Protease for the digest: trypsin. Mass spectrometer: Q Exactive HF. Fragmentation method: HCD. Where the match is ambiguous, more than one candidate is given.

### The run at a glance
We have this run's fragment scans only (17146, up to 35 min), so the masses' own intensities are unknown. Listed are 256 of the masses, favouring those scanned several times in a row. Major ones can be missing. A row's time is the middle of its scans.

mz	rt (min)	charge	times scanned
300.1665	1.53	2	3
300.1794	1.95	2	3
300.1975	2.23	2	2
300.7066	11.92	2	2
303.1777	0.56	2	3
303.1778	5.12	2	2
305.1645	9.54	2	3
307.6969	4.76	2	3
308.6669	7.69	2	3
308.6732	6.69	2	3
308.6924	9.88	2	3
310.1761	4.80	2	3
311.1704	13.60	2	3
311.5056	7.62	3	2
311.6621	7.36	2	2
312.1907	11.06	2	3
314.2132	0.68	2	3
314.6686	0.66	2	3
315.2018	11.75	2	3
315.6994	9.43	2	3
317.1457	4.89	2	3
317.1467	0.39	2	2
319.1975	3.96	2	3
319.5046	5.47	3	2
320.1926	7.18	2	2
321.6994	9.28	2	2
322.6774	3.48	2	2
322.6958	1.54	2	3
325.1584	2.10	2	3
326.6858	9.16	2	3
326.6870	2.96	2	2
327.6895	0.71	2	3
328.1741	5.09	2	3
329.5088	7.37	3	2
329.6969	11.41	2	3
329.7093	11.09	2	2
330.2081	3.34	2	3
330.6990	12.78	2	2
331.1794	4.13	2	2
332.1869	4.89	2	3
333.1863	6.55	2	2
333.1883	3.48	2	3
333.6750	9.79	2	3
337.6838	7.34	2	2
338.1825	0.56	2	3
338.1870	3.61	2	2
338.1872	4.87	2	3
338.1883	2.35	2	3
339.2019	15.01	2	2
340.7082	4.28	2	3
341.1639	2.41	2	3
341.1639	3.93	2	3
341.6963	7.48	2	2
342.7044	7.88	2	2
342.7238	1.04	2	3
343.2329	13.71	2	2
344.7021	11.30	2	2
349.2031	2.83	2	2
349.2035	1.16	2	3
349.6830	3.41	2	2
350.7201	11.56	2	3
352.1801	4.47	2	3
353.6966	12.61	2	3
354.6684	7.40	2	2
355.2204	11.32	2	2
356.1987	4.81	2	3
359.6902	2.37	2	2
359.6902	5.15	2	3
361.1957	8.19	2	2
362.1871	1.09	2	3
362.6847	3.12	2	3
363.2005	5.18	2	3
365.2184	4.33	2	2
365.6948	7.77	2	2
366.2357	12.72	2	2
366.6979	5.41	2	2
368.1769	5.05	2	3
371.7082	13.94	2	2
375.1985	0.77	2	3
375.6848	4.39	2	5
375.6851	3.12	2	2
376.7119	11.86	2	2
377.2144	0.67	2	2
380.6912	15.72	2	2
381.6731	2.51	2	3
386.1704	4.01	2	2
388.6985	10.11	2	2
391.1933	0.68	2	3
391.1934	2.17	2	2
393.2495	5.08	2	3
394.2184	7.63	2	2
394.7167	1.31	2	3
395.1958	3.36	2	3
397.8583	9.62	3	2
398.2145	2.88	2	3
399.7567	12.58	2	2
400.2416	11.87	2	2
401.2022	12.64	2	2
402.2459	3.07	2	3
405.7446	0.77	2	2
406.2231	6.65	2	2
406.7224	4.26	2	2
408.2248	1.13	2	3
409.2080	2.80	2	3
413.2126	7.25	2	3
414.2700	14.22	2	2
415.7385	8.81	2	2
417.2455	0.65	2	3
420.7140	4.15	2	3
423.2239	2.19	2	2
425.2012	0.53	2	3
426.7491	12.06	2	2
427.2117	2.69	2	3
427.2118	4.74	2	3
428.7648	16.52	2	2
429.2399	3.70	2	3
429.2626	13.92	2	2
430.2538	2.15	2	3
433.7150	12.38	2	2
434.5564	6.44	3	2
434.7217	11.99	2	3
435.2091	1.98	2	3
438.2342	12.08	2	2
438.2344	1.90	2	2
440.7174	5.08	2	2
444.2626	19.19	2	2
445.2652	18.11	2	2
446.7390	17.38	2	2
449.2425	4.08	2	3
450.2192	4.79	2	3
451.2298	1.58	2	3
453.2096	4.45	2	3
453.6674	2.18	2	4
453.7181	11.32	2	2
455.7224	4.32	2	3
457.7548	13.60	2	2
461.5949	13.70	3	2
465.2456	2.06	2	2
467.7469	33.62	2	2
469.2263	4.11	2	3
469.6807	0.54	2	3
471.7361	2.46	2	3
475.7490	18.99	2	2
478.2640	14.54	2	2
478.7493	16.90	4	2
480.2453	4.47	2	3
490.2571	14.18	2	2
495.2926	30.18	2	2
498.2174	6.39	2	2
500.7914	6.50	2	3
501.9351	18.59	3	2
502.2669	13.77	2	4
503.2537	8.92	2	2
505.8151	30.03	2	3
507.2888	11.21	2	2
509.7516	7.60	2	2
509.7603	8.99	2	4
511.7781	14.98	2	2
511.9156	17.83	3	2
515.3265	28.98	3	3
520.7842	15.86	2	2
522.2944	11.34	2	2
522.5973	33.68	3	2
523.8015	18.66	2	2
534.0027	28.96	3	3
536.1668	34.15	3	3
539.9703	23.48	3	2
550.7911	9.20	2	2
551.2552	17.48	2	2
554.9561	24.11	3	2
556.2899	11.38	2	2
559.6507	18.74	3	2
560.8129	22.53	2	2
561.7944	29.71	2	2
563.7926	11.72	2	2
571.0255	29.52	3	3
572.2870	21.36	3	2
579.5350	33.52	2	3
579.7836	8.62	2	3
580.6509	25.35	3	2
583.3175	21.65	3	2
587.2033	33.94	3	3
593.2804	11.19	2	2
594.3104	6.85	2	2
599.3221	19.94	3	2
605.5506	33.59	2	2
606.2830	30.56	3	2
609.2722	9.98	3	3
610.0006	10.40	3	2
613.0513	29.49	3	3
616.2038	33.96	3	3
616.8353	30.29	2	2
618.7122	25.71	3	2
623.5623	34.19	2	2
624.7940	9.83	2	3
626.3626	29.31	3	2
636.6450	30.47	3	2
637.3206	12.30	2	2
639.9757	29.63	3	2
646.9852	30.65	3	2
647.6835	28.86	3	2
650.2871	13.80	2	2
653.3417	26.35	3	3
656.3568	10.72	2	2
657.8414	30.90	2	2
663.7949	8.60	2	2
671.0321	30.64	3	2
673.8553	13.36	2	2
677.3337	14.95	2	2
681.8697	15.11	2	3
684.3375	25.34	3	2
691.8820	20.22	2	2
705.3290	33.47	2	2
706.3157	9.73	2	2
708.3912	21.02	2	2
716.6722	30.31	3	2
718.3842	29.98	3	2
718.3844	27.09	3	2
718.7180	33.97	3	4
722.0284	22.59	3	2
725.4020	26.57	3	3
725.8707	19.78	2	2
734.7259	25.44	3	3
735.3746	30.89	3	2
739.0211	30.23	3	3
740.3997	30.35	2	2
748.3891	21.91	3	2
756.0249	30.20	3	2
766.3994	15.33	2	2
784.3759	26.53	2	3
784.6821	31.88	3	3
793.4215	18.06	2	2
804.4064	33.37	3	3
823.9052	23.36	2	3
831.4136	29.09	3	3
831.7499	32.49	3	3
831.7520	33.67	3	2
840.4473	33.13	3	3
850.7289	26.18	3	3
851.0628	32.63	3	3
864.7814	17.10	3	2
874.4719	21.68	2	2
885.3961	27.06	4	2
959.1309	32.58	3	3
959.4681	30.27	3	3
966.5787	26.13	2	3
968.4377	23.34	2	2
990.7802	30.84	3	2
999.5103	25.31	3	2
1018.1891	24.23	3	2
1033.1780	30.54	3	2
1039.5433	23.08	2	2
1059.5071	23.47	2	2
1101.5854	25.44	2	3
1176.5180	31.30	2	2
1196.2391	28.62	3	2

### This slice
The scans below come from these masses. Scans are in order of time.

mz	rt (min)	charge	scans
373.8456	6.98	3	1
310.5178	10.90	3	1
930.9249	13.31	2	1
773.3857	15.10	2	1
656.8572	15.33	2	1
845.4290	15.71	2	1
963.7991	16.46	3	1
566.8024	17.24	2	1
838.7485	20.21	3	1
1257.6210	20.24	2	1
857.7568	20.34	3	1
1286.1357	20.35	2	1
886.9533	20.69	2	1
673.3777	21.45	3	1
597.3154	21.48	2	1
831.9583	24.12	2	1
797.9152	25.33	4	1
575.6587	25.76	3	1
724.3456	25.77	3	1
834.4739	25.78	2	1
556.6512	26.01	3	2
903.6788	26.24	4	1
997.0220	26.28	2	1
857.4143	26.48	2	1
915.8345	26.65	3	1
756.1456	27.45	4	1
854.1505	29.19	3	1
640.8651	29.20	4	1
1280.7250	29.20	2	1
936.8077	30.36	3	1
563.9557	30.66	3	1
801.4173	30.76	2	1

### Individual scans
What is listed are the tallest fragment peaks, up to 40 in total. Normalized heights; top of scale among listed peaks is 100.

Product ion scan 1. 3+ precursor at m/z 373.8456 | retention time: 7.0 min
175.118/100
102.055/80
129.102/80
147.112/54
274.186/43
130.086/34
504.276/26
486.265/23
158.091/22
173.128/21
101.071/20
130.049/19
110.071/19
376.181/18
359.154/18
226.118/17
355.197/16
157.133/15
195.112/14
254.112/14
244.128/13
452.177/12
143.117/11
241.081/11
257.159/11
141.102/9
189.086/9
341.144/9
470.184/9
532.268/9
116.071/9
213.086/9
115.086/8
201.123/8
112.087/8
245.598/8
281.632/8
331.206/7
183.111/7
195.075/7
Annotated peaks:
101.071  imm. Q
102.055  imm. E
112.087  imm. R-NH3
158.091  y1-NH3
175.118  y1
226.118  b2-H2O
244.128  b2
257.159  y2-NH3
274.186  y2
341.144  b3-H2O
359.154  b3
470.184  b4-NH3
486.265  y4-H2O
504.276  y4
Candidate peptides:
  KDDQEETVR - 99%

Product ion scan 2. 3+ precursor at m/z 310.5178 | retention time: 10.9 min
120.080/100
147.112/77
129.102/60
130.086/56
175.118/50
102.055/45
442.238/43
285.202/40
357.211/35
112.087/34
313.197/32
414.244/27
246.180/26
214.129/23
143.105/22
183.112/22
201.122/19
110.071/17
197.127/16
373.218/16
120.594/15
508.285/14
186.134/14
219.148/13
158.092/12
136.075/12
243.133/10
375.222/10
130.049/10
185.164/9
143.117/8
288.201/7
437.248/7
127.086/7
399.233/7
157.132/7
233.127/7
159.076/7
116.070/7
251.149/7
Annotated peaks: no ion series assigned
Candidate peptides: not identified

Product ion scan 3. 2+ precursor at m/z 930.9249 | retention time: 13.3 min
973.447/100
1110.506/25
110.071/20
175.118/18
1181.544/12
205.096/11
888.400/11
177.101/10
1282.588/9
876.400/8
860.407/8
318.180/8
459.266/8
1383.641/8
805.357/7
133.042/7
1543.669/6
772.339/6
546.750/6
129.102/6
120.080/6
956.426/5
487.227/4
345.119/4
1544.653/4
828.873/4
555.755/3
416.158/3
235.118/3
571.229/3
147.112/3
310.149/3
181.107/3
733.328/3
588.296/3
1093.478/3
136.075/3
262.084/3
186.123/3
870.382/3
Annotated peaks:
110.071  imm. H
120.080  imm. F
133.042  imm. C(cam)
175.118  y1
177.101  a2
205.096  b2
235.118  HP internal
262.084  C[Carbamidomethyl]T internal
310.149  TAH internal
318.180  b3
459.266  y4
487.227  y9++
546.750  y10-H2O++
555.755  y10++
733.328  b7-H2O
772.339  y14++
805.357  y7
828.873  y15++
860.407  a8
870.382  b8-H2O
876.400  y8
888.400  b8
956.426  y9-NH3
973.447  y9
1093.478  y10-NH3
1110.506  y10
1181.544  y11
1282.588  y12
1383.641  y13
1543.669  y14
Candidate peptides:
  GFIC[Carbamidomethyl]TTAHPAGC[Carbamidomethyl]EANVR - 99%

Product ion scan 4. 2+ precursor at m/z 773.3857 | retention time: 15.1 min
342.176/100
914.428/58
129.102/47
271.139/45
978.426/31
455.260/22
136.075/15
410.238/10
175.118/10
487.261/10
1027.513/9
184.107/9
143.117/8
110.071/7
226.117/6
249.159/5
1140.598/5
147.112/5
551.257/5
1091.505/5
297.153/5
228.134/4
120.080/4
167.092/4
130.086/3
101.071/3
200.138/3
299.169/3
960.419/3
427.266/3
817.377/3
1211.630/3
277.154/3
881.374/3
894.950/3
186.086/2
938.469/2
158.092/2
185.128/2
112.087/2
Annotated peaks:
112.087  imm. R-NH3
129.102  a1
158.092  y1-NH3
175.118  y1
185.128  AL internal
186.086  NA internal
271.139  b2
299.169  NAL internal
342.176  b3
427.266  a4
455.260  b4
487.261  y5-CH4SO
551.257  y5
817.377  y9-CH4SO
881.374  y9
914.428  y10-CH4SO
960.419  y10-H2O
978.426  y10
1027.513  y11-CH4SO
1091.505  y11
1140.598  y12-CH4SO
1211.630  y13-CH4SO
Candidate peptides:
  [Carbamidomethyl]-VNALLPGGTDTAM[Oxidation]GR - 75%

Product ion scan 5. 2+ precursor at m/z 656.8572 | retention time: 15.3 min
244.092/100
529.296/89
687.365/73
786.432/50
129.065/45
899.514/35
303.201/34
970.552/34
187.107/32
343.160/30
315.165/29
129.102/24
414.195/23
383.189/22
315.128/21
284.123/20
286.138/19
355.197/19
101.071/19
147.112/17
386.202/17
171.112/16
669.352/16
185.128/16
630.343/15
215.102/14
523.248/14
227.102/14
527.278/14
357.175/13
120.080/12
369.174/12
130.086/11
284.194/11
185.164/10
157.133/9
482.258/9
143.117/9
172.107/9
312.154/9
Annotated peaks:
101.071  a2
129.065  b2
129.102  y1-H2O
130.086  y1-NH3
143.117  VA-CO internal
147.112  y1
157.133  AL-CO internal
171.112  VA internal
185.128  AL internal
187.107  DV-CO internal
215.102  DV internal
227.102  PE internal
244.092  b3
284.123  PEG internal
284.194  VAL internal
286.138  ADV internal
303.201  y3
315.165  a4
343.160  b4
355.197  VGTP internal
357.175  ADVA internal
383.189  PEGV internal
386.202  a5
414.195  b5
527.278  b6
529.296  y5
630.343  y6
669.352  y7-H2O
687.365  y7
786.432  y8
899.514  y9
970.552  y10
Candidate peptides:
  GADVALVGTPEGVK - 99%

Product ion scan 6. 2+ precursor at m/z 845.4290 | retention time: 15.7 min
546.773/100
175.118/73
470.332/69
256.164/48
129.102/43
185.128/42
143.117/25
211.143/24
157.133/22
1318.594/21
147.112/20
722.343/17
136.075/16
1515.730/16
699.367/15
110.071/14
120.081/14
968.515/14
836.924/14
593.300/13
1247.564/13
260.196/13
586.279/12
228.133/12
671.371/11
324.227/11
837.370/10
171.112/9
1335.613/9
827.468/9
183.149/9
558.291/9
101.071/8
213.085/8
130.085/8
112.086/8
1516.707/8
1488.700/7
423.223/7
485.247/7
Annotated peaks:
112.086  imm. R-NH3
120.081  imm. F
143.117  AV-CO internal
157.133  a2
171.112  AV internal
175.118  y1
185.128  b2
228.133  VAG internal
256.164  b3
546.773  y9++
593.300  y5
722.343  y6
837.370  y7
968.515  b10
1247.564  y11-NH3
1318.594  y12-NH3
1335.613  y12
1488.700  y14-NH3
1515.730  b15
Candidate peptides:
  ALAVAGDVRDEAFAER - 99%

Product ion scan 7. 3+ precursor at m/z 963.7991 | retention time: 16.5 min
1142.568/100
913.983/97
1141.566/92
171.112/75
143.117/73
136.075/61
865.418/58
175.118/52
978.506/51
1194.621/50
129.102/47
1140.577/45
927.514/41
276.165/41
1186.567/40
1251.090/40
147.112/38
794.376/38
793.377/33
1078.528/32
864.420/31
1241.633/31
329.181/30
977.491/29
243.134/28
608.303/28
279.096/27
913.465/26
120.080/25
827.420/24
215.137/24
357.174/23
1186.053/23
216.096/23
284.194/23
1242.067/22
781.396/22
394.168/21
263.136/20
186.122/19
Annotated peaks: no ion series assigned
Candidate peptides: unassigned

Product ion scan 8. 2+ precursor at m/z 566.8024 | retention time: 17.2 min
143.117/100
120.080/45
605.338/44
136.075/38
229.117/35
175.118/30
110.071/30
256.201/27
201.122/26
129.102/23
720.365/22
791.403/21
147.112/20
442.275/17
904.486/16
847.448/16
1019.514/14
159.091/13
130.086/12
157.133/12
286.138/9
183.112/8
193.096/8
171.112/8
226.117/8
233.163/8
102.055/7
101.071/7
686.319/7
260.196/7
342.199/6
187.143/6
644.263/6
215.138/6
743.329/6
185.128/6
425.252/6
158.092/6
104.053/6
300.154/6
Annotated peaks:
136.075  imm. Y
143.117  AV-CO internal
157.133  LA-CO internal
158.092  y1-NH3
171.112  AV internal
175.118  y1
185.128  LA internal
201.122  a2
229.117  b2
300.154  DLA internal
342.199  b3
425.252  y4-NH3
442.275  y4
605.338  y5
720.365  y6
791.403  y7
904.486  y8
1019.514  y9
Candidate peptides:
  IDLADYPAVR - 99%

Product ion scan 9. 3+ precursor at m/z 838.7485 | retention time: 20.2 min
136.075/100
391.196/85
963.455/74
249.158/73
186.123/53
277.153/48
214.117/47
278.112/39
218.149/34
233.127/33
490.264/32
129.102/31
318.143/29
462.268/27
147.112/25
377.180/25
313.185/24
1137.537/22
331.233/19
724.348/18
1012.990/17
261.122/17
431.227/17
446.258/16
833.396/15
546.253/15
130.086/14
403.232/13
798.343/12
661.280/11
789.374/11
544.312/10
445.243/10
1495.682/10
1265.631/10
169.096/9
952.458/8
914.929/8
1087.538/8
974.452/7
Annotated peaks:
129.102  y1-H2O
130.086  y1-NH3
136.075  imm. Y
147.112  y1
186.123  KG internal
214.117  NV internal
218.149  y2
233.127  PY-CO internal
249.158  a2
261.122  PY internal
277.153  b2
278.112  YN internal
313.185  NVV internal
318.143  PYG internal
331.233  y3
377.180  YNV internal
391.196  b3
431.227  PYGI internal
446.258  y4
462.268  a4
490.264  b4
546.253  PYGID internal
661.280  PYGIDD internal
724.348  y6
833.396  y15++
914.929  y16++
952.458  y8
963.455  y17++
1012.990  y18++
1137.537  y10
1265.631  y11
1495.682  y13
Candidate peptides:
  LYNVVPYGIDDKGQIDYDDLAK - 99%

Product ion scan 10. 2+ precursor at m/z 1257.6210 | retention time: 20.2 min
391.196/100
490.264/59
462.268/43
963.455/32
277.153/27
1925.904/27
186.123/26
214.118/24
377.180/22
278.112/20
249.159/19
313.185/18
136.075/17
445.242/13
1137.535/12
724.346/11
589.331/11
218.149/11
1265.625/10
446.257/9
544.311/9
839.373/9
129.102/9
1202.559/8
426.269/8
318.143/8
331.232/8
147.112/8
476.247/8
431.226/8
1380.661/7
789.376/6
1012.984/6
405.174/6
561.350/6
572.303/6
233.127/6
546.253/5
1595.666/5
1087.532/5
The same neutral mass as scan 9, in a different charge state and at about the same time. Shared peaks include that scan's y2, y3, y4, y6, y10, y11, y17++ and y18++.
Annotated peaks:
129.102  y1-H2O
136.075  imm. Y
147.112  y1
186.123  KG internal
214.118  NV internal
218.149  y2
249.159  a2
277.153  b2
278.112  YN internal
313.185  NVV internal
318.143  PYG internal
331.232  y3
377.180  YNV internal
391.196  b3
431.226  PYGI internal
446.257  y4
462.268  a4
476.247  YNVV internal
490.264  b4
546.253  PYGID internal
572.303  b5-NH3
589.331  b5
724.346  y6
839.373  y7
963.455  y17++
1012.984  y18++
1137.535  y10
1265.625  y11
1380.661  y12
1925.904  y17
Candidate peptides:
  LYNVVPYGIDDKGQIDYDDLAK - 99%

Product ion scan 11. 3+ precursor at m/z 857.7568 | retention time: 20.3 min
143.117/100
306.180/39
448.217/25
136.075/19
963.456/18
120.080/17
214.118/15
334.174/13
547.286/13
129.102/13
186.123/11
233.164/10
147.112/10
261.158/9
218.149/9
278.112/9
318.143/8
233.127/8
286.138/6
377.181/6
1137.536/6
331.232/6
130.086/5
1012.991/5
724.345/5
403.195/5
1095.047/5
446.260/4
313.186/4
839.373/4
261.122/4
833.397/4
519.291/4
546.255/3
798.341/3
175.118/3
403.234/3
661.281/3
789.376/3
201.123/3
Against scan 10, this peptide measures about 57.02 Da heavier. The peaks in common include scan 10's y2, y3, y4, y6, y7, y10, y17++ and y18++. Moved by the same mass: scan 10's b2 to 334.174, b3 to 448.217, b4 to 547.286.
Annotated peaks:
129.102  y1-H2O
130.086  y1-NH3
136.075  imm. Y
143.117  a1
147.112  y1
186.123  KG internal
201.123  y2-NH3
214.118  NV internal
218.149  y2
233.127  PY-CO internal
261.122  PY internal
278.112  YN internal
286.138  GID internal
306.180  a2
313.186  NVV internal
318.143  PYG internal
331.232  y3
334.174  b2
377.181  YNV internal
446.260  y4
448.217  b3
519.291  a4
546.255  PYGID internal
547.286  b4
661.281  PYGIDD internal
724.345  y6
833.397  y15++
839.373  y7
963.456  y17++
1012.991  y18++
1137.536  y10
Candidate peptides:
  [Carbamidomethyl]-LYNVVPYGIDDKGQIDYDDLAK - 70%

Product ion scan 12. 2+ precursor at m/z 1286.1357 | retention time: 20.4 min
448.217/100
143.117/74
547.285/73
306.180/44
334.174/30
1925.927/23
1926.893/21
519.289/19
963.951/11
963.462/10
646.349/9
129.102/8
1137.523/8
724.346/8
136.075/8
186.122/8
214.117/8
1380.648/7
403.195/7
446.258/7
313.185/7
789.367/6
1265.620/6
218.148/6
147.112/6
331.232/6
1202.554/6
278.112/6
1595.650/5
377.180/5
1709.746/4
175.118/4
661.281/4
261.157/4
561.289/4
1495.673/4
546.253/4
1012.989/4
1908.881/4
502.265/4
Against scan 10, this peptide measures about 57.03 Da heavier. The peaks in common include scan 10's y4, y6, y10, y11, y12, y17, y17++ and y18++. Moved by the same mass: that scan's b2 to 334.174, b3 to 448.217, b4 to 547.285, b5 to 646.349.
Annotated peaks:
129.102  y1-H2O
136.075  imm. Y
143.117  a1
147.112  y1
186.122  KG internal
214.117  NV internal
218.148  y2
278.112  YN internal
306.180  a2
313.185  NVV internal
331.232  y3
334.174  b2
377.180  YNV internal
446.258  y4
448.217  b3
519.289  a4
546.253  PYGID internal
547.285  b4
561.289  y5
646.349  b5
661.281  PYGIDD internal
724.346  y6
963.462  y17++
1012.989  y18++
1137.523  y10
1265.620  y11
1380.648  y12
1495.673  y13
1908.881  y17-NH3
1925.927  y17
Candidate peptides:
  [Carbamidomethyl]-LYNVVPYGIDDKGQIDYDDLAK - 75%

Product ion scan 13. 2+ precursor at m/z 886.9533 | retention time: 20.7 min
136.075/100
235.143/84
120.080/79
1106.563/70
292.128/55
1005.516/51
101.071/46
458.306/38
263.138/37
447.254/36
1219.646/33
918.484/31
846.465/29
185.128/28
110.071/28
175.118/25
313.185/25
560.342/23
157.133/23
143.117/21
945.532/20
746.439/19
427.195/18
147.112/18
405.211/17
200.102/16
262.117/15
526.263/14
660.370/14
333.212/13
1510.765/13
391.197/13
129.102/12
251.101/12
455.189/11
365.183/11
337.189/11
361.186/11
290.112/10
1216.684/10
Annotated peaks:
120.080  imm. F
129.102  y1-H2O
136.075  imm. Y
147.112  y1
235.143  a2
251.101  YS internal
263.138  b2
292.128  SGF internal
333.212  y3
405.211  SGFL internal
447.254  y4
455.189  YSGF internal
560.342  y5
746.439  y7
918.484  y9
1005.516  y10
1106.563  y11
1219.646  y12
1510.765  y15
Candidate peptides:
  VYSGFLTSGDSVINSVK - 99%
Probably co-isolated: IAQFNVVSEAHNEGTIVSVSDGIIR [z=3] - y1 175.118, b2 185.128, b3 313.185, y4 458.306, y8 846.465, y9 945.532, y12 1216.684

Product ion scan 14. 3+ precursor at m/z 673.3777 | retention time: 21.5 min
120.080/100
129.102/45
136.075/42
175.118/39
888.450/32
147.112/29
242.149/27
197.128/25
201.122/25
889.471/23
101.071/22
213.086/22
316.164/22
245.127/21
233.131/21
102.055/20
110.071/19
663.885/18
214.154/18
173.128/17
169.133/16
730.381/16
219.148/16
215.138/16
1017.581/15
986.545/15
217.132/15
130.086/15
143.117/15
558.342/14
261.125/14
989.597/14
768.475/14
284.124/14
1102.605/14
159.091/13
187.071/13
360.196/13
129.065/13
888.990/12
Annotated peaks:
101.071  a2
120.080  imm. F
129.065  b2
136.075  imm. Y
175.118  y1
214.154  a3
217.132  PF-CO internal
242.149  b3
245.127  PF internal
730.381  y7
888.450  y9
888.990  y16++
1017.581  b9
Candidate peptides:
  GALYLRPFVIGTGDNIGVR - 90%

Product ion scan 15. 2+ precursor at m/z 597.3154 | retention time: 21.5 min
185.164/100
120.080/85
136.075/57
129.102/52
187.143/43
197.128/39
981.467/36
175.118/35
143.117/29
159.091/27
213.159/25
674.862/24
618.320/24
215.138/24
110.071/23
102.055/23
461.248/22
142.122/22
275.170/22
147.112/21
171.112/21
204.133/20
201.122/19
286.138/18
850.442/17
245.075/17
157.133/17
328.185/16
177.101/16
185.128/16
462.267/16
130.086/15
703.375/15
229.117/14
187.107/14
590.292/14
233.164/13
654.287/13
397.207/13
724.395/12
Annotated peaks:
102.055  imm. E
120.080  imm. F
129.102  y1-H2O
130.086  y1-NH3
147.112  y1
159.091  imm. W
187.107  y2-NH3
187.143  a2
197.128  b2-H2O
204.133  y2
215.138  b2
275.170  y3
461.248  y4
590.292  y5
703.375  y6
850.442  y7
Candidate peptides:
  LTEFLEWAGK - 90%

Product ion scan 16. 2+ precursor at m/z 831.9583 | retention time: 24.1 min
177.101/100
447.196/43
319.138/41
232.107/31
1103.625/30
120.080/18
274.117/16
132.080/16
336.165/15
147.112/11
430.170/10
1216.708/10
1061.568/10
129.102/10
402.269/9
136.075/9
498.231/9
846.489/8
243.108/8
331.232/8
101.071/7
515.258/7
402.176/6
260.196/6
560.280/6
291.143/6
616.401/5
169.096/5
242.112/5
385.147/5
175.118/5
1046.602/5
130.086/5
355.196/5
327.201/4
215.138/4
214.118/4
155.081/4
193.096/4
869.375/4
Annotated peaks:
101.071  imm. Q
120.080  imm. F
129.102  y1-H2O
130.086  y1-NH3
147.112  y1
177.101  a1
215.138  LT internal
243.108  NQ internal
260.196  y2
291.143  a2
319.138  b2
331.232  y3
402.269  y4
430.170  b3-NH3
447.196  b3
560.280  b4
616.401  y6
846.489  y8
1046.602  y10
1103.625  y11
1216.708  y12
Candidate peptides:
  [Carbamidomethyl]-FNQIGSLTETLAAIK - 70%

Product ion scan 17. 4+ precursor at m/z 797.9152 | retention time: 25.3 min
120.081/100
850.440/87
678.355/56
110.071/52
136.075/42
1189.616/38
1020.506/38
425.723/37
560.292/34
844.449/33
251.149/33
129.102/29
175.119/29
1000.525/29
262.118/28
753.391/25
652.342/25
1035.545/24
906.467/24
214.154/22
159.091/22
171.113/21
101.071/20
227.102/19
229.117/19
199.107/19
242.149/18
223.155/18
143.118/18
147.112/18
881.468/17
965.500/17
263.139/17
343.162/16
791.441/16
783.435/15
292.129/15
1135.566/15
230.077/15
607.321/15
Annotated peaks:
110.071  imm. H
120.081  imm. F
143.118  VA-CO internal
171.113  VA internal
175.119  y1
199.107  PT internal
223.155  a2
227.102  PE internal
229.117  ID internal
230.077  DN internal
242.149  GAL internal
251.149  b2
343.162  LDN internal
425.723  y8++
560.292  b11++
607.321  b6
652.342  y6
678.355  b7
753.391  y7
791.441  b8
850.440  y8
906.467  b9
1000.525  b20++
1020.506  b10
1035.545  y20++
1189.616  y11
Candidate peptides:
  HLIDAGALDNVAAVFGLHNAPELPTGTFATR - 90%

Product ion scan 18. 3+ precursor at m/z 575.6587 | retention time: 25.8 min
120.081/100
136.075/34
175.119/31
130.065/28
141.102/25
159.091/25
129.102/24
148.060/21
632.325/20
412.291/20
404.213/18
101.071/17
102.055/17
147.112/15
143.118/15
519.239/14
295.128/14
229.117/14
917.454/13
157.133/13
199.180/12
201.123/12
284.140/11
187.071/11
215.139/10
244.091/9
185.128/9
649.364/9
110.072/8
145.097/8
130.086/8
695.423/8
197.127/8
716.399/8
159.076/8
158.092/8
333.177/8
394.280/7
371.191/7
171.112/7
Annotated peaks:
102.055  imm. E
129.102  y1-H2O
130.086  y1-NH3
141.102  b2-H2O++
147.112  y1
159.091  imm. W
244.091  DAG internal
333.177  y3
394.280  b3-H2O
404.213  y4
412.291  b3
519.239  y5
632.325  y6
695.423  b5
716.399  b13-H2O++
917.454  y9
Candidate peptides:
  [Carbamidomethyl]-KLLPWLDGLLDAGEK - 55%

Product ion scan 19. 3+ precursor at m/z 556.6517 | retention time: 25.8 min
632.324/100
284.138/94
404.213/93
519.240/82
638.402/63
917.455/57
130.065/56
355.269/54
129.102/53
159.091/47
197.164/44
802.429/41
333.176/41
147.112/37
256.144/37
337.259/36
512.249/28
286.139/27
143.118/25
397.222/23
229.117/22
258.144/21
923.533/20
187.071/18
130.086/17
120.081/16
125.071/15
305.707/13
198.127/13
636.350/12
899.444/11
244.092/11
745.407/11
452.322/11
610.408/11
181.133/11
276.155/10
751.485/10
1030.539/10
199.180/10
Annotated peaks:
129.102  y1-H2O
130.086  y1-NH3
147.112  y1
159.091  imm. W
187.071  DA internal
229.117  LD internal
244.092  DAG internal
256.144  PW-CO internal
258.144  y2-H2O
276.155  y2
284.138  PW internal
286.139  LDG internal
333.176  y3
337.259  b3-H2O
355.269  b3
397.222  LPW internal
404.213  y4
452.322  b4
512.249  PWLD internal
519.240  y5
610.408  a5
632.324  y6
638.402  b5
745.407  y7
751.485  b6
802.429  y8
899.444  y9-H2O
917.455  y9
923.533  b8
1030.539  y10
Candidate peptides:
  KLLPWLDGLLDAGEK - 99%

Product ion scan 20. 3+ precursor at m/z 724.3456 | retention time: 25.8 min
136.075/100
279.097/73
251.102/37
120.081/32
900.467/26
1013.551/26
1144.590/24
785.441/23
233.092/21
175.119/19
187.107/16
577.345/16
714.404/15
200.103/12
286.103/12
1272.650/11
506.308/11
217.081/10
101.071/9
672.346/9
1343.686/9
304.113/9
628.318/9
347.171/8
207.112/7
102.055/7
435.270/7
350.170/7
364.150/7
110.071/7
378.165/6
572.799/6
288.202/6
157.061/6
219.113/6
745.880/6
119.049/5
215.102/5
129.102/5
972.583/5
Annotated peaks:
101.071  imm. Q
102.055  imm. E
110.071  imm. H
120.081  imm. F
136.075  imm. Y
175.119  y1
187.107  VS internal
200.103  AQ internal
215.102  DV internal
217.081  SE internal
219.113  FA internal
251.102  a2
279.097  b2
286.103  SSE-H2O internal
288.202  y2
304.113  SSE internal
347.171  FAQ internal
350.170  a3
364.150  SEF internal
378.165  b3
435.270  y3
506.308  y4
572.799  y10++
577.345  y5
628.318  y11-NH3++
672.346  y12++
714.404  y6
745.880  y13++
785.441  y7
900.467  y8
1013.551  y9
1144.590  y10
1272.650  y11
1343.686  y12
Candidate peptides:
  YDVSSEFAQMLDAHAAFLR - 99%

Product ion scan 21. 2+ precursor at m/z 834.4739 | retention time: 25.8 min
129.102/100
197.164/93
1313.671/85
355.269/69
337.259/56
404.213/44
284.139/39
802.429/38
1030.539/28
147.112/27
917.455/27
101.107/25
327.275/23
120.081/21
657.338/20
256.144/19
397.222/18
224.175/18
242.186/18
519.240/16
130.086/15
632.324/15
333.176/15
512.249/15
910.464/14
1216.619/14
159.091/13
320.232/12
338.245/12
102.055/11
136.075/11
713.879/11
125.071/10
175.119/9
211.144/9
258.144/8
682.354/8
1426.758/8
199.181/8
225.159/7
Same neutral mass as scan 19, at another charge and at about the same time. Shared peaks include scan 19's y1, y3, y4, y5, y6, y8, y9 and y10.
Annotated peaks:
101.107  a1
102.055  imm. E
129.102  y1-H2O
130.086  y1-NH3
147.112  y1
159.091  imm. W
211.144  LP internal
224.175  b2-H2O
225.159  b2-NH3
242.186  b2
256.144  PW-CO internal
258.144  y2-H2O
284.139  PW internal
327.275  a3
333.176  y3
337.259  b3-H2O
338.245  b3-NH3
355.269  b3
397.222  LPW internal
404.213  y4
512.249  PWLD internal
519.240  y5
632.324  y6
657.338  y12++
682.354  PWLDGL internal
713.879  y13++
802.429  y8
917.455  y9
1030.539  y10
1216.619  y11
1313.671  y12
1426.758  y13
Candidate peptides:
  KLLPWLDGLLDAGEK - 99%

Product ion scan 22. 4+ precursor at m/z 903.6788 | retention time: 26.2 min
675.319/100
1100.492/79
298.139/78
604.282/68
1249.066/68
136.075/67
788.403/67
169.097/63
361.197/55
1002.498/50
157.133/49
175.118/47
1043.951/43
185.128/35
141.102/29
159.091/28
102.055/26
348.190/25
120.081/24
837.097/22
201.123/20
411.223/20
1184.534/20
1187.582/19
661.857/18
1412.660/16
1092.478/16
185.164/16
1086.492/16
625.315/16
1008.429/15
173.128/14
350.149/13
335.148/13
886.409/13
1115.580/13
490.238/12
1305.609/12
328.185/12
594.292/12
Annotated peaks:
102.055  imm. E
136.075  imm. Y
141.102  PA-CO internal
157.133  a2
159.091  imm. W
169.097  PA internal
175.118  y1
185.128  b2
298.139  PAE internal
328.185  LVD internal
348.190  b3
350.149  YW internal
361.197  y2
411.223  EIPA internal
490.238  y3
604.282  y4
625.315  PAELVD internal
675.319  y5
788.403  y6
886.409  y7-NH3
1002.498  y8
1043.951  b17++
1100.492  b18++
1115.580  y9
1184.534  b20++
1249.066  b21++
1305.609  b22++
Candidate peptides:
  AIYWNDDDKGTTYREEEIPAELVDLANEWR - 90%

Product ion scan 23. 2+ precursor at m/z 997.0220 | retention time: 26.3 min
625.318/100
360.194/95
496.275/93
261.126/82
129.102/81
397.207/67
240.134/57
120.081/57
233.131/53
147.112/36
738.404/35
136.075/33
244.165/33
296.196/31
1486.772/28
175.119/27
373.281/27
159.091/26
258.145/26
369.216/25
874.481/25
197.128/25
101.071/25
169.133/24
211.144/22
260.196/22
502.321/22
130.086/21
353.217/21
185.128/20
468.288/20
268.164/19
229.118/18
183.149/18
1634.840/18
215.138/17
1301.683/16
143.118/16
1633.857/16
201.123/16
Annotated peaks:
101.071  imm. Q
120.081  imm. F
129.102  y1-H2O
130.086  y1-NH3
147.112  y1
197.128  b2-CH4SO
233.131  a2
260.196  y2
261.126  b2
296.196  b3-CH4SO
360.194  b3
874.481  y8
1301.683  y12
1486.772  y14
Candidate peptides:
  M[Oxidation]LVFGQDQAIEALTEAIK - 90%

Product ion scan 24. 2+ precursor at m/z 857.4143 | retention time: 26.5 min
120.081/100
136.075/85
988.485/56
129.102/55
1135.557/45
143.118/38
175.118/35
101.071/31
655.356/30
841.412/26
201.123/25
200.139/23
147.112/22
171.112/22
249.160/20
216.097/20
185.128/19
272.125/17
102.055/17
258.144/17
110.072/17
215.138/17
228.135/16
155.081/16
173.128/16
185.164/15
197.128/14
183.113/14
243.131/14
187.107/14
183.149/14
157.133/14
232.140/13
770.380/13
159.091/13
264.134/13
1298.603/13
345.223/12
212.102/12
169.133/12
Annotated peaks:
120.081  imm. F
136.075  imm. Y
143.118  LG-CO internal
171.112  LG internal
173.128  a2
175.118  y1
183.113  b2-H2O
201.123  b2
216.097  TN internal
232.140  y2
345.223  y3
655.356  y5
770.380  y6
841.412  y7
988.485  y8
1135.557  y9
1298.603  y10
Candidate peptides:
  LSTNYFFADFYLGR - 99%

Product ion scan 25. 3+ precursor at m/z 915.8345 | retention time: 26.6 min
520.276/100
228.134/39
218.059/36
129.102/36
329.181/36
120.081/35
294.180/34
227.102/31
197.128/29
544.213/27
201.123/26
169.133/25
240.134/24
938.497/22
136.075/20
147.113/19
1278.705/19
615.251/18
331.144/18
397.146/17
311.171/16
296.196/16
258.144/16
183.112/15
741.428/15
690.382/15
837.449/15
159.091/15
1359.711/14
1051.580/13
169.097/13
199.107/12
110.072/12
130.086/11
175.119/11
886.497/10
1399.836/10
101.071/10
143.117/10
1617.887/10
Annotated peaks:
101.071  a2
120.081  imm. F
129.102  y1-H2O
130.086  y1-NH3
147.113  y1
169.133  PV-CO internal
183.112  VT-H2O internal
197.128  PV internal
199.107  TP internal
201.123  VT internal
227.102  PE internal
228.134  b3
240.134  GVT-H2O internal
258.144  GVT internal
294.180  y2
296.196  PVV internal
311.171  b4-H2O
329.181  b4
520.276  y4
690.382  y6
837.449  y7
938.497  y8
1051.580  y9
1278.705  y12
1617.887  y15
Candidate peptides:
  AGVTPVVFDKNPEIGGLLTFGIPEFK - 90%

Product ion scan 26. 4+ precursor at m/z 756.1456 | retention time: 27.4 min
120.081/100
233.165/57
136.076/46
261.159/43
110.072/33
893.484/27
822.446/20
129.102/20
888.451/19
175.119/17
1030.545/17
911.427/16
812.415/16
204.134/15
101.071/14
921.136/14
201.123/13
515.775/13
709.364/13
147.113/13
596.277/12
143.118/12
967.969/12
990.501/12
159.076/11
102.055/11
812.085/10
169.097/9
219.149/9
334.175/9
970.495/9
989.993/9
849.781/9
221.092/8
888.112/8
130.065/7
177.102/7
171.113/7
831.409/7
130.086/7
Annotated peaks:
101.071  imm. Q
102.055  imm. E
110.072  imm. H
120.081  imm. F
136.076  imm. Y
143.118  LG-CO internal
171.113  LG internal
175.119  y1
201.123  LS internal
221.092  YG internal
233.165  a2
261.159  b2
515.775  y9++
596.277  y5
709.364  y6
812.085  y22+++
812.415  y22+++ isotope
822.446  y7
849.781  y23+++
888.112  y24+++
888.451  y24+++ isotope
893.484  y8
921.136  y25+++
989.993  y18++
990.501  y18++ isotope
1030.545  y9
Candidate peptides:
  LFVDLGELRPGAQAVDYFHALLSYGNR - 90%

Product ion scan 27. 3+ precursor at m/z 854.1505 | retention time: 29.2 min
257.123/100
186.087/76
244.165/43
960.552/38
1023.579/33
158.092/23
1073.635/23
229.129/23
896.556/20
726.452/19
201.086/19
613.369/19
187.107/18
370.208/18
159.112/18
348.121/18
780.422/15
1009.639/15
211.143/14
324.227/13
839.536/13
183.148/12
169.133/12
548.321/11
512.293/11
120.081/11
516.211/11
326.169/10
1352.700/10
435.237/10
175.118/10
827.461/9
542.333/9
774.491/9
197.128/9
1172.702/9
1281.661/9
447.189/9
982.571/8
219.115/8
Annotated peaks:
120.081  imm. F
158.092  a2
169.133  PV-CO internal
183.148  LP-CO internal
186.087  b2
197.128  PV internal
201.086  AE internal
211.143  LP internal
229.129  a3
244.165  y2
257.123  b3
324.227  LPI internal
326.169  EPV internal
370.208  b4
512.293  y9++
542.333  PILFA internal
613.369  PILFAA internal
827.461  y7
982.571  b10
1023.579  y9
1281.661  y11
1352.700  y12
Candidate peptides:
  NAALPILFAALLAEEPVELQNVPK - 90%
Probably co-isolated: SVAEM[Oxidation]VLGELLLM[Oxidation]LR [z=2] - y1 175.118, b2 187.107, y3 435.237, y4 548.321, y6 774.491, y8 960.552, y9 1073.635, y10 1172.702

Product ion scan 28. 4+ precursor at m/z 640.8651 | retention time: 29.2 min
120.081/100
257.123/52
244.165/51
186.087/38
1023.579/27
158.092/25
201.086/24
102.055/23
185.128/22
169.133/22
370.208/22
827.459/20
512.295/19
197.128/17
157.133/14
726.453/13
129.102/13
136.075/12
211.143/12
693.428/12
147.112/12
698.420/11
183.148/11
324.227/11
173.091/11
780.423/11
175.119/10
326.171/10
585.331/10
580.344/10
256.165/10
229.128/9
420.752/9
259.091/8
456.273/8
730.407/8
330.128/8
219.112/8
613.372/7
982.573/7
Same neutral mass as scan 27, at another charge and at about the same time. The peaks in common include scan 27's b2, b3, b4, b10, y2, y7, y9 and y9++.
Annotated peaks:
102.055  imm. E
120.081  imm. F
129.102  y1-H2O
147.112  y1
157.133  AL-CO internal
158.092  a2
169.133  PV-CO internal
173.091  AE-CO internal
183.148  LP-CO internal
185.128  AL internal
186.087  b2
197.128  PV internal
201.086  AE internal
211.143  LP internal
219.112  FA internal
229.128  a3
244.165  y2
256.165  AAL internal
257.123  b3
259.091  EE internal
324.227  LPI internal
326.171  EPV internal
330.128  AEE internal
370.208  b4
512.295  y9++
580.344  b6
585.331  y5
613.372  PILFAA internal
693.428  b7
698.420  y6
827.459  y7
982.573  b10
1023.579  y9
Candidate peptides:
  NAALPILFAALLAEEPVELQNVPK - 99%

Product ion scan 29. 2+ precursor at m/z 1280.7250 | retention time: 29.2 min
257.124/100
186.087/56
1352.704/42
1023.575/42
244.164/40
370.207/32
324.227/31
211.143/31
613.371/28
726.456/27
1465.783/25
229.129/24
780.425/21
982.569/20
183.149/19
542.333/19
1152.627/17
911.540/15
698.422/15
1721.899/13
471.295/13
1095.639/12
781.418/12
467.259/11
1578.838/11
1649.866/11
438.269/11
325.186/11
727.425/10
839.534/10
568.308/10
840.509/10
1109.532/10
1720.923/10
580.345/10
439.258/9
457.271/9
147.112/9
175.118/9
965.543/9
Same neutral mass as scan 28, in a different charge state and at about the same time. The peaks in common include scan 28's b3, b4, b6, b10, y1, y2, y6 and y9.
Annotated peaks:
147.112  y1
183.149  LP-CO internal
186.087  b2
211.143  LP internal
229.129  a3
244.164  y2
257.124  b3
324.227  LPI internal
370.207  b4
457.271  y4
467.259  b5
471.295  PILF internal
542.333  PILFA internal
568.308  y5-NH3
580.345  b6
613.371  PILFAA internal
698.422  y6
781.418  y14-NH3++
840.509  b8
911.540  b9
965.543  b10-NH3
982.569  b10
1023.575  y9
1095.639  b11
1152.627  y10
1352.704  y12
1465.783  y13
1720.923  y16
Candidate peptides:
  NAALPILFAALLAEEPVELQNVPK - 99%

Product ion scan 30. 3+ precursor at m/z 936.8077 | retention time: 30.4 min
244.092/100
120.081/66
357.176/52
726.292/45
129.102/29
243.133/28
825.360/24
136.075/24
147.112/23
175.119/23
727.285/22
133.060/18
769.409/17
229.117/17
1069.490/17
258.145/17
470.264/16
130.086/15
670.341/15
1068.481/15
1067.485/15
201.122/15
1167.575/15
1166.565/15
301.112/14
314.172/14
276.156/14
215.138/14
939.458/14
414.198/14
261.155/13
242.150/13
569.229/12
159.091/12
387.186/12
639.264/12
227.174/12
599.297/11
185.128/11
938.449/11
Annotated peaks:
120.081  imm. F
129.102  y1-H2O
130.086  y1-NH3
136.075  imm. Y
147.112  y1
261.155  y2
1069.490  b10-NH3
Candidate peptides:
  FPDPAANPYLC[Carbamidomethyl]FAALLM[Oxidation]AGLDGIINK - 50%
  LEAFNSRYEDLSHLAESKQISLEK selected as M+1 - 20%
The evidence is split between these peptides.

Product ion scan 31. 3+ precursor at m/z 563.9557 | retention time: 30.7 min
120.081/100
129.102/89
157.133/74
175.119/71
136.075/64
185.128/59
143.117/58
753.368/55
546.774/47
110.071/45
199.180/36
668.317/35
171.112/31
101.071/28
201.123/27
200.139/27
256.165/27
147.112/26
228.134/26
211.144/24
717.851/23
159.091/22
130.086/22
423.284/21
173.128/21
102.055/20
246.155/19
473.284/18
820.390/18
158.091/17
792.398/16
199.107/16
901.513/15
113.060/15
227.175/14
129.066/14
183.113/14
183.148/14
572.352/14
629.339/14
Same neutral mass as scan 6, at another charge, but 15 min later. Shared peaks include that scan's b2, b3, y1 and y9++.
Annotated peaks:
102.055  imm. E
120.081  imm. F
157.133  a2
158.091  y1-NH3
175.119  y1
185.128  b2
228.134  VAG internal
256.165  b3
546.774  y9++
668.317  y12++
717.851  y13++
753.368  y14++
Candidate peptides:
  ALAVAGDVRDEAFAER - 90%

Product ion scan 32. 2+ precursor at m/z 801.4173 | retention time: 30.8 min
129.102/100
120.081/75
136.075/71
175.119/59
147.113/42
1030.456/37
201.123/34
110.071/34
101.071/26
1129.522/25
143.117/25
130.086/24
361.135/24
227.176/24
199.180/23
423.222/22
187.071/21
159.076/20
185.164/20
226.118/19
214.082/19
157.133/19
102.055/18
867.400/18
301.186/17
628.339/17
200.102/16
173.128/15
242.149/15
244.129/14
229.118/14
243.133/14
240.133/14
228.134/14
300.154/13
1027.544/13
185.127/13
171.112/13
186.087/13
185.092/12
Annotated peaks: no ion series assigned
Candidate peptides: not identified

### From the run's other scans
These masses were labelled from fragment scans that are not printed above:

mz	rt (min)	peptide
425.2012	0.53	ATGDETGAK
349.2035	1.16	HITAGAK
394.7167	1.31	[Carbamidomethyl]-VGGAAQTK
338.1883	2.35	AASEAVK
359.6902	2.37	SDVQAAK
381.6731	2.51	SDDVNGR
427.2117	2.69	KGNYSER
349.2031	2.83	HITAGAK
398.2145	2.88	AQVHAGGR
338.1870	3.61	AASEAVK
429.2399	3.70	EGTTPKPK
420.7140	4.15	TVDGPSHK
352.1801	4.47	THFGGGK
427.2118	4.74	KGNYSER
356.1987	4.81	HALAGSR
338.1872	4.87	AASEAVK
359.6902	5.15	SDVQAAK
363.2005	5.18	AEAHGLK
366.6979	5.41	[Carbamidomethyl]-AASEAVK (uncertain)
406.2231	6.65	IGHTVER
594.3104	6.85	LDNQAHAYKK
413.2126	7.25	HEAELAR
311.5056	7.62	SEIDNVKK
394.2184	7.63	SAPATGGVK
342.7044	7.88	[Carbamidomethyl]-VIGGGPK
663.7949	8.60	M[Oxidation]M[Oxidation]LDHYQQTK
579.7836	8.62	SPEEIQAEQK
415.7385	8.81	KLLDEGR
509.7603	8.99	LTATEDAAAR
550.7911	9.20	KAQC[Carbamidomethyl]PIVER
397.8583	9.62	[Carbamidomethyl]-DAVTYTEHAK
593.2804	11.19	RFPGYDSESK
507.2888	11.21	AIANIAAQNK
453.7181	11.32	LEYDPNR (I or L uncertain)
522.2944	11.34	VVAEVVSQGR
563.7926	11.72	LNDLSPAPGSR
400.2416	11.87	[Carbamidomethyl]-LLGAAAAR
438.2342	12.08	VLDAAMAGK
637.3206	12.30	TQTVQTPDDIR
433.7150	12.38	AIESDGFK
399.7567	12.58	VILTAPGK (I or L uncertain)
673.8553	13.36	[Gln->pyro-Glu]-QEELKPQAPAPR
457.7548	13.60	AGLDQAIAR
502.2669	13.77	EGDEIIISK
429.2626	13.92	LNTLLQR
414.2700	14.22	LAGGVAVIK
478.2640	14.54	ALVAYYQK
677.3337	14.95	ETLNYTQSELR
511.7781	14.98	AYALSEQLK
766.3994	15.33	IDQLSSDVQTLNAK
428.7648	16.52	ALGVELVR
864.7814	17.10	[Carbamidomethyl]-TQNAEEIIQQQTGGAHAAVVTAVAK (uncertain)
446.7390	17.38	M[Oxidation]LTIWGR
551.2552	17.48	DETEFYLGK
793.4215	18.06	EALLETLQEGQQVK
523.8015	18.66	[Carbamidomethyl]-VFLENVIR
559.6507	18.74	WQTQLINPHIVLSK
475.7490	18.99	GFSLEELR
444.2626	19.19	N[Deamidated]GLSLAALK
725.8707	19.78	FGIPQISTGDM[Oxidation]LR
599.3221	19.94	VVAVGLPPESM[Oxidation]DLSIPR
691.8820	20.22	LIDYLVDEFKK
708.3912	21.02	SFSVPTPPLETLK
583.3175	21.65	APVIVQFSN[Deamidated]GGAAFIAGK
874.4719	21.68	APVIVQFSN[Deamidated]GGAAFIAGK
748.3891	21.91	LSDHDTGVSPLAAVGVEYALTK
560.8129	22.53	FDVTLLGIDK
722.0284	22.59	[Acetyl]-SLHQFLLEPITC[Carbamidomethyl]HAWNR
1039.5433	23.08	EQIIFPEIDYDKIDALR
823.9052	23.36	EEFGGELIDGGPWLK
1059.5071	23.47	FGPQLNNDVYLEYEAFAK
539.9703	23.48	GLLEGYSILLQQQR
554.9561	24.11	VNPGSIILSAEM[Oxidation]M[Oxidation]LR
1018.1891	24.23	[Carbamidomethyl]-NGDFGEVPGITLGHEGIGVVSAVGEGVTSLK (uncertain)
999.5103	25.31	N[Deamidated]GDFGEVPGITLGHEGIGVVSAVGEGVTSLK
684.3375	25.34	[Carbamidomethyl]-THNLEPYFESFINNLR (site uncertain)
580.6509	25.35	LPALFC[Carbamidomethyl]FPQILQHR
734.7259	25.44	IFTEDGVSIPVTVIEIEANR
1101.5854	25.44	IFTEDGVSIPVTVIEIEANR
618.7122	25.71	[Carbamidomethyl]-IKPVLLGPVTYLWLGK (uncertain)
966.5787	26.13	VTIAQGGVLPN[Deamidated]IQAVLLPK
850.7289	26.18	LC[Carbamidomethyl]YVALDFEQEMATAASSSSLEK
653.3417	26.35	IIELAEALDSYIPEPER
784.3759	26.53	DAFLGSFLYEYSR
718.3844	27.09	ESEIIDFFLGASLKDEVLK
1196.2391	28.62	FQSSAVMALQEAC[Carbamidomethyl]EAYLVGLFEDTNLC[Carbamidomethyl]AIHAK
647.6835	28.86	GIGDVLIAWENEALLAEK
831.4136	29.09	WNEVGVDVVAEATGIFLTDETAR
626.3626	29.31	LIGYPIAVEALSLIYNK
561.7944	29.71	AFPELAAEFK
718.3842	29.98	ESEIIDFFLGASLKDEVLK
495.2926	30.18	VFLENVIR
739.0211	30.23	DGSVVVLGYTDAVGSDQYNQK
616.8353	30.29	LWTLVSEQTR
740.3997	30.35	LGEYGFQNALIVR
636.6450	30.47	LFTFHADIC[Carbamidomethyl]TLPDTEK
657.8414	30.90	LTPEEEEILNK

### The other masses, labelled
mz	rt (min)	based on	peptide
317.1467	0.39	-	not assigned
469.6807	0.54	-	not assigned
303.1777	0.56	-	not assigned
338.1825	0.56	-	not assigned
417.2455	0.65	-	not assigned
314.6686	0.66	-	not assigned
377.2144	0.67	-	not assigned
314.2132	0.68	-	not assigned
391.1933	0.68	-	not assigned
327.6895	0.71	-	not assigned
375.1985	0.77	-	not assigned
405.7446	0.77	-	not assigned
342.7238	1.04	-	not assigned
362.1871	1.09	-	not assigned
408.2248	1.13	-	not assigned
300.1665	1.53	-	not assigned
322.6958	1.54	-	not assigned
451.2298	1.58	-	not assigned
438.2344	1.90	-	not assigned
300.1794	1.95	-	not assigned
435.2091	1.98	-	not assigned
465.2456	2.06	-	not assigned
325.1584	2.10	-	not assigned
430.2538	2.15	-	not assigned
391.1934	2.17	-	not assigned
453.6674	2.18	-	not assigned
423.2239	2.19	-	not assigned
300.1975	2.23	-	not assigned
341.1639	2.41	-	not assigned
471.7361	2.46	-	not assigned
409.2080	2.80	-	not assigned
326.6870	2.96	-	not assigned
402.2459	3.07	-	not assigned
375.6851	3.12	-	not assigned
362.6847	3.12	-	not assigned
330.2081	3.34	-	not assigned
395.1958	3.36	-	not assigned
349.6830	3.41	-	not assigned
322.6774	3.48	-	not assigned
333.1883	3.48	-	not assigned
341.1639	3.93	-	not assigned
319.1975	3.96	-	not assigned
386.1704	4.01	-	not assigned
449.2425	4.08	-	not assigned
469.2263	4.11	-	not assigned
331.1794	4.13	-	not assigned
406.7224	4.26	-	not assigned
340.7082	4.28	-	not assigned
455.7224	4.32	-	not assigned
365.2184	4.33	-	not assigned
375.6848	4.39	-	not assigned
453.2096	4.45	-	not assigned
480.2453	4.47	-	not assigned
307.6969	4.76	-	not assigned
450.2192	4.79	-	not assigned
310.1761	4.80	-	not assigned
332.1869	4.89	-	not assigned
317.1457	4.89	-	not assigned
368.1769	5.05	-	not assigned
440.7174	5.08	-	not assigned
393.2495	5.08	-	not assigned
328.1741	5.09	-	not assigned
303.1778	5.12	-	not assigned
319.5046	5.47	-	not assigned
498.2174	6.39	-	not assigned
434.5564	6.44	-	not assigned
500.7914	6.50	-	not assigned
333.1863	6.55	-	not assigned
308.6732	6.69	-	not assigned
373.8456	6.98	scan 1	KDDQEETVR
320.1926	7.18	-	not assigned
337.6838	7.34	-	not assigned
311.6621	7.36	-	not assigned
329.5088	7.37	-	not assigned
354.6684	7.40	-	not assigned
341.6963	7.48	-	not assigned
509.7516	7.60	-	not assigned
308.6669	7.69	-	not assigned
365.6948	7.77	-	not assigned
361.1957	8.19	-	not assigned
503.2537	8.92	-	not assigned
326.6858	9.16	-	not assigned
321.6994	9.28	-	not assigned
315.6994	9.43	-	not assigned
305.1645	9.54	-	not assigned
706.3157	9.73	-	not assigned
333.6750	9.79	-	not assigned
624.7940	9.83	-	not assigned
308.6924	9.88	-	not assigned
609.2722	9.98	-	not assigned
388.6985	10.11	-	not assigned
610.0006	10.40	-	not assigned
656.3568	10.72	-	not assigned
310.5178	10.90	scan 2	not assigned
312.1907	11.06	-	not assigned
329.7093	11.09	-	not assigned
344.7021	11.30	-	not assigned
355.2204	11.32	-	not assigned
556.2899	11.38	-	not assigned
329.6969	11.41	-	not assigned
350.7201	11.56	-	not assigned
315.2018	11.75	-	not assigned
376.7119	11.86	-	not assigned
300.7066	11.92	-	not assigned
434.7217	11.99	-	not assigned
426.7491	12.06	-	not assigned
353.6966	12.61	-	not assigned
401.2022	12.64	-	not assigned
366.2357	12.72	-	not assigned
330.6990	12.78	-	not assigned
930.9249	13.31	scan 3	GFIC[Carbamidomethyl]TTAHPAGC[Carbamidomethyl]EANVR
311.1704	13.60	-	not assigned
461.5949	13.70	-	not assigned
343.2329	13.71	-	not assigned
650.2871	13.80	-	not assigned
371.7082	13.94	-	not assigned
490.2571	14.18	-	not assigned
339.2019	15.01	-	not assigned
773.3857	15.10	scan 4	[Carbamidomethyl]-VNALLPGGTDTAM[Oxidation]GR (uncertain)
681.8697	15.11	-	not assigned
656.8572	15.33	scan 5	GADVALVGTPEGVK
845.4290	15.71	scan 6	ALAVAGDVRDEAFAER
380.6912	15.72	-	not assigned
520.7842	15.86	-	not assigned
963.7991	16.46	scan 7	not assigned
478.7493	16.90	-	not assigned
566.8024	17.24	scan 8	IDLADYPAVR
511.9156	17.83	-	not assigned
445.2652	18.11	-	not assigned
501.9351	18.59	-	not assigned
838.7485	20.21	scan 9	LYNVVPYGIDDKGQIDYDDLAK
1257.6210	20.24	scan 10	LYNVVPYGIDDKGQIDYDDLAK
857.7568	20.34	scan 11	[Carbamidomethyl]-LYNVVPYGIDDKGQIDYDDLAK (uncertain)
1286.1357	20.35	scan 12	[Carbamidomethyl]-LYNVVPYGIDDKGQIDYDDLAK (uncertain)
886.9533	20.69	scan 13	VYSGFLTSGDSVINSVK
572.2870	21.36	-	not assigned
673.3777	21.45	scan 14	GALYLRPFVIGTGDNIGVR
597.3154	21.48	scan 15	LTEFLEWAGK
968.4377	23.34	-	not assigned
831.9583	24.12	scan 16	[Carbamidomethyl]-FNQIGSLTETLAAIK (uncertain)
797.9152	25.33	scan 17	HLIDAGALDNVAAVFGLHNAPELPTGTFATR
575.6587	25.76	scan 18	[Carbamidomethyl]-KLLPWLDGLLDAGEK (uncertain)
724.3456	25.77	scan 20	YDVSSEFAQMLDAHAAFLR
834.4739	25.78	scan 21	KLLPWLDGLLDAGEK
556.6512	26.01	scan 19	KLLPWLDGLLDAGEK
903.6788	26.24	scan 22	AIYWNDDDKGTTYREEEIPAELVDLANEWR
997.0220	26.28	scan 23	M[Oxidation]LVFGQDQAIEALTEAIK
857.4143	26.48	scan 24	LSTNYFFADFYLGR
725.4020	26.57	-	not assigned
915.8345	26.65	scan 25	AGVTPVVFDKNPEIGGLLTFGIPEFK
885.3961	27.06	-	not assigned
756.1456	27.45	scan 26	LFVDLGELRPGAQAVDYFHALLSYGNR
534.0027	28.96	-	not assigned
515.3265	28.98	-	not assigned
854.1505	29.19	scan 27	NAALPILFAALLAEEPVELQNVPK
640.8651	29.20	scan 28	NAALPILFAALLAEEPVELQNVPK
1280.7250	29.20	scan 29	NAALPILFAALLAEEPVELQNVPK
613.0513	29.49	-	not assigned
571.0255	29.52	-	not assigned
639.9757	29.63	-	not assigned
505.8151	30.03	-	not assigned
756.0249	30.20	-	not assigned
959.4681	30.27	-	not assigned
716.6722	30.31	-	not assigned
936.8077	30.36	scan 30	FPDPAANPYLC[Carbamidomethyl]FAALLM[Oxidation]AGLDGIINK (uncertain)
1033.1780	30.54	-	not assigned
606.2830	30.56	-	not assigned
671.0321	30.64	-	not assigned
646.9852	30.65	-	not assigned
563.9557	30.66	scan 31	ALAVAGDVRDEAFAER
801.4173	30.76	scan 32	not assigned
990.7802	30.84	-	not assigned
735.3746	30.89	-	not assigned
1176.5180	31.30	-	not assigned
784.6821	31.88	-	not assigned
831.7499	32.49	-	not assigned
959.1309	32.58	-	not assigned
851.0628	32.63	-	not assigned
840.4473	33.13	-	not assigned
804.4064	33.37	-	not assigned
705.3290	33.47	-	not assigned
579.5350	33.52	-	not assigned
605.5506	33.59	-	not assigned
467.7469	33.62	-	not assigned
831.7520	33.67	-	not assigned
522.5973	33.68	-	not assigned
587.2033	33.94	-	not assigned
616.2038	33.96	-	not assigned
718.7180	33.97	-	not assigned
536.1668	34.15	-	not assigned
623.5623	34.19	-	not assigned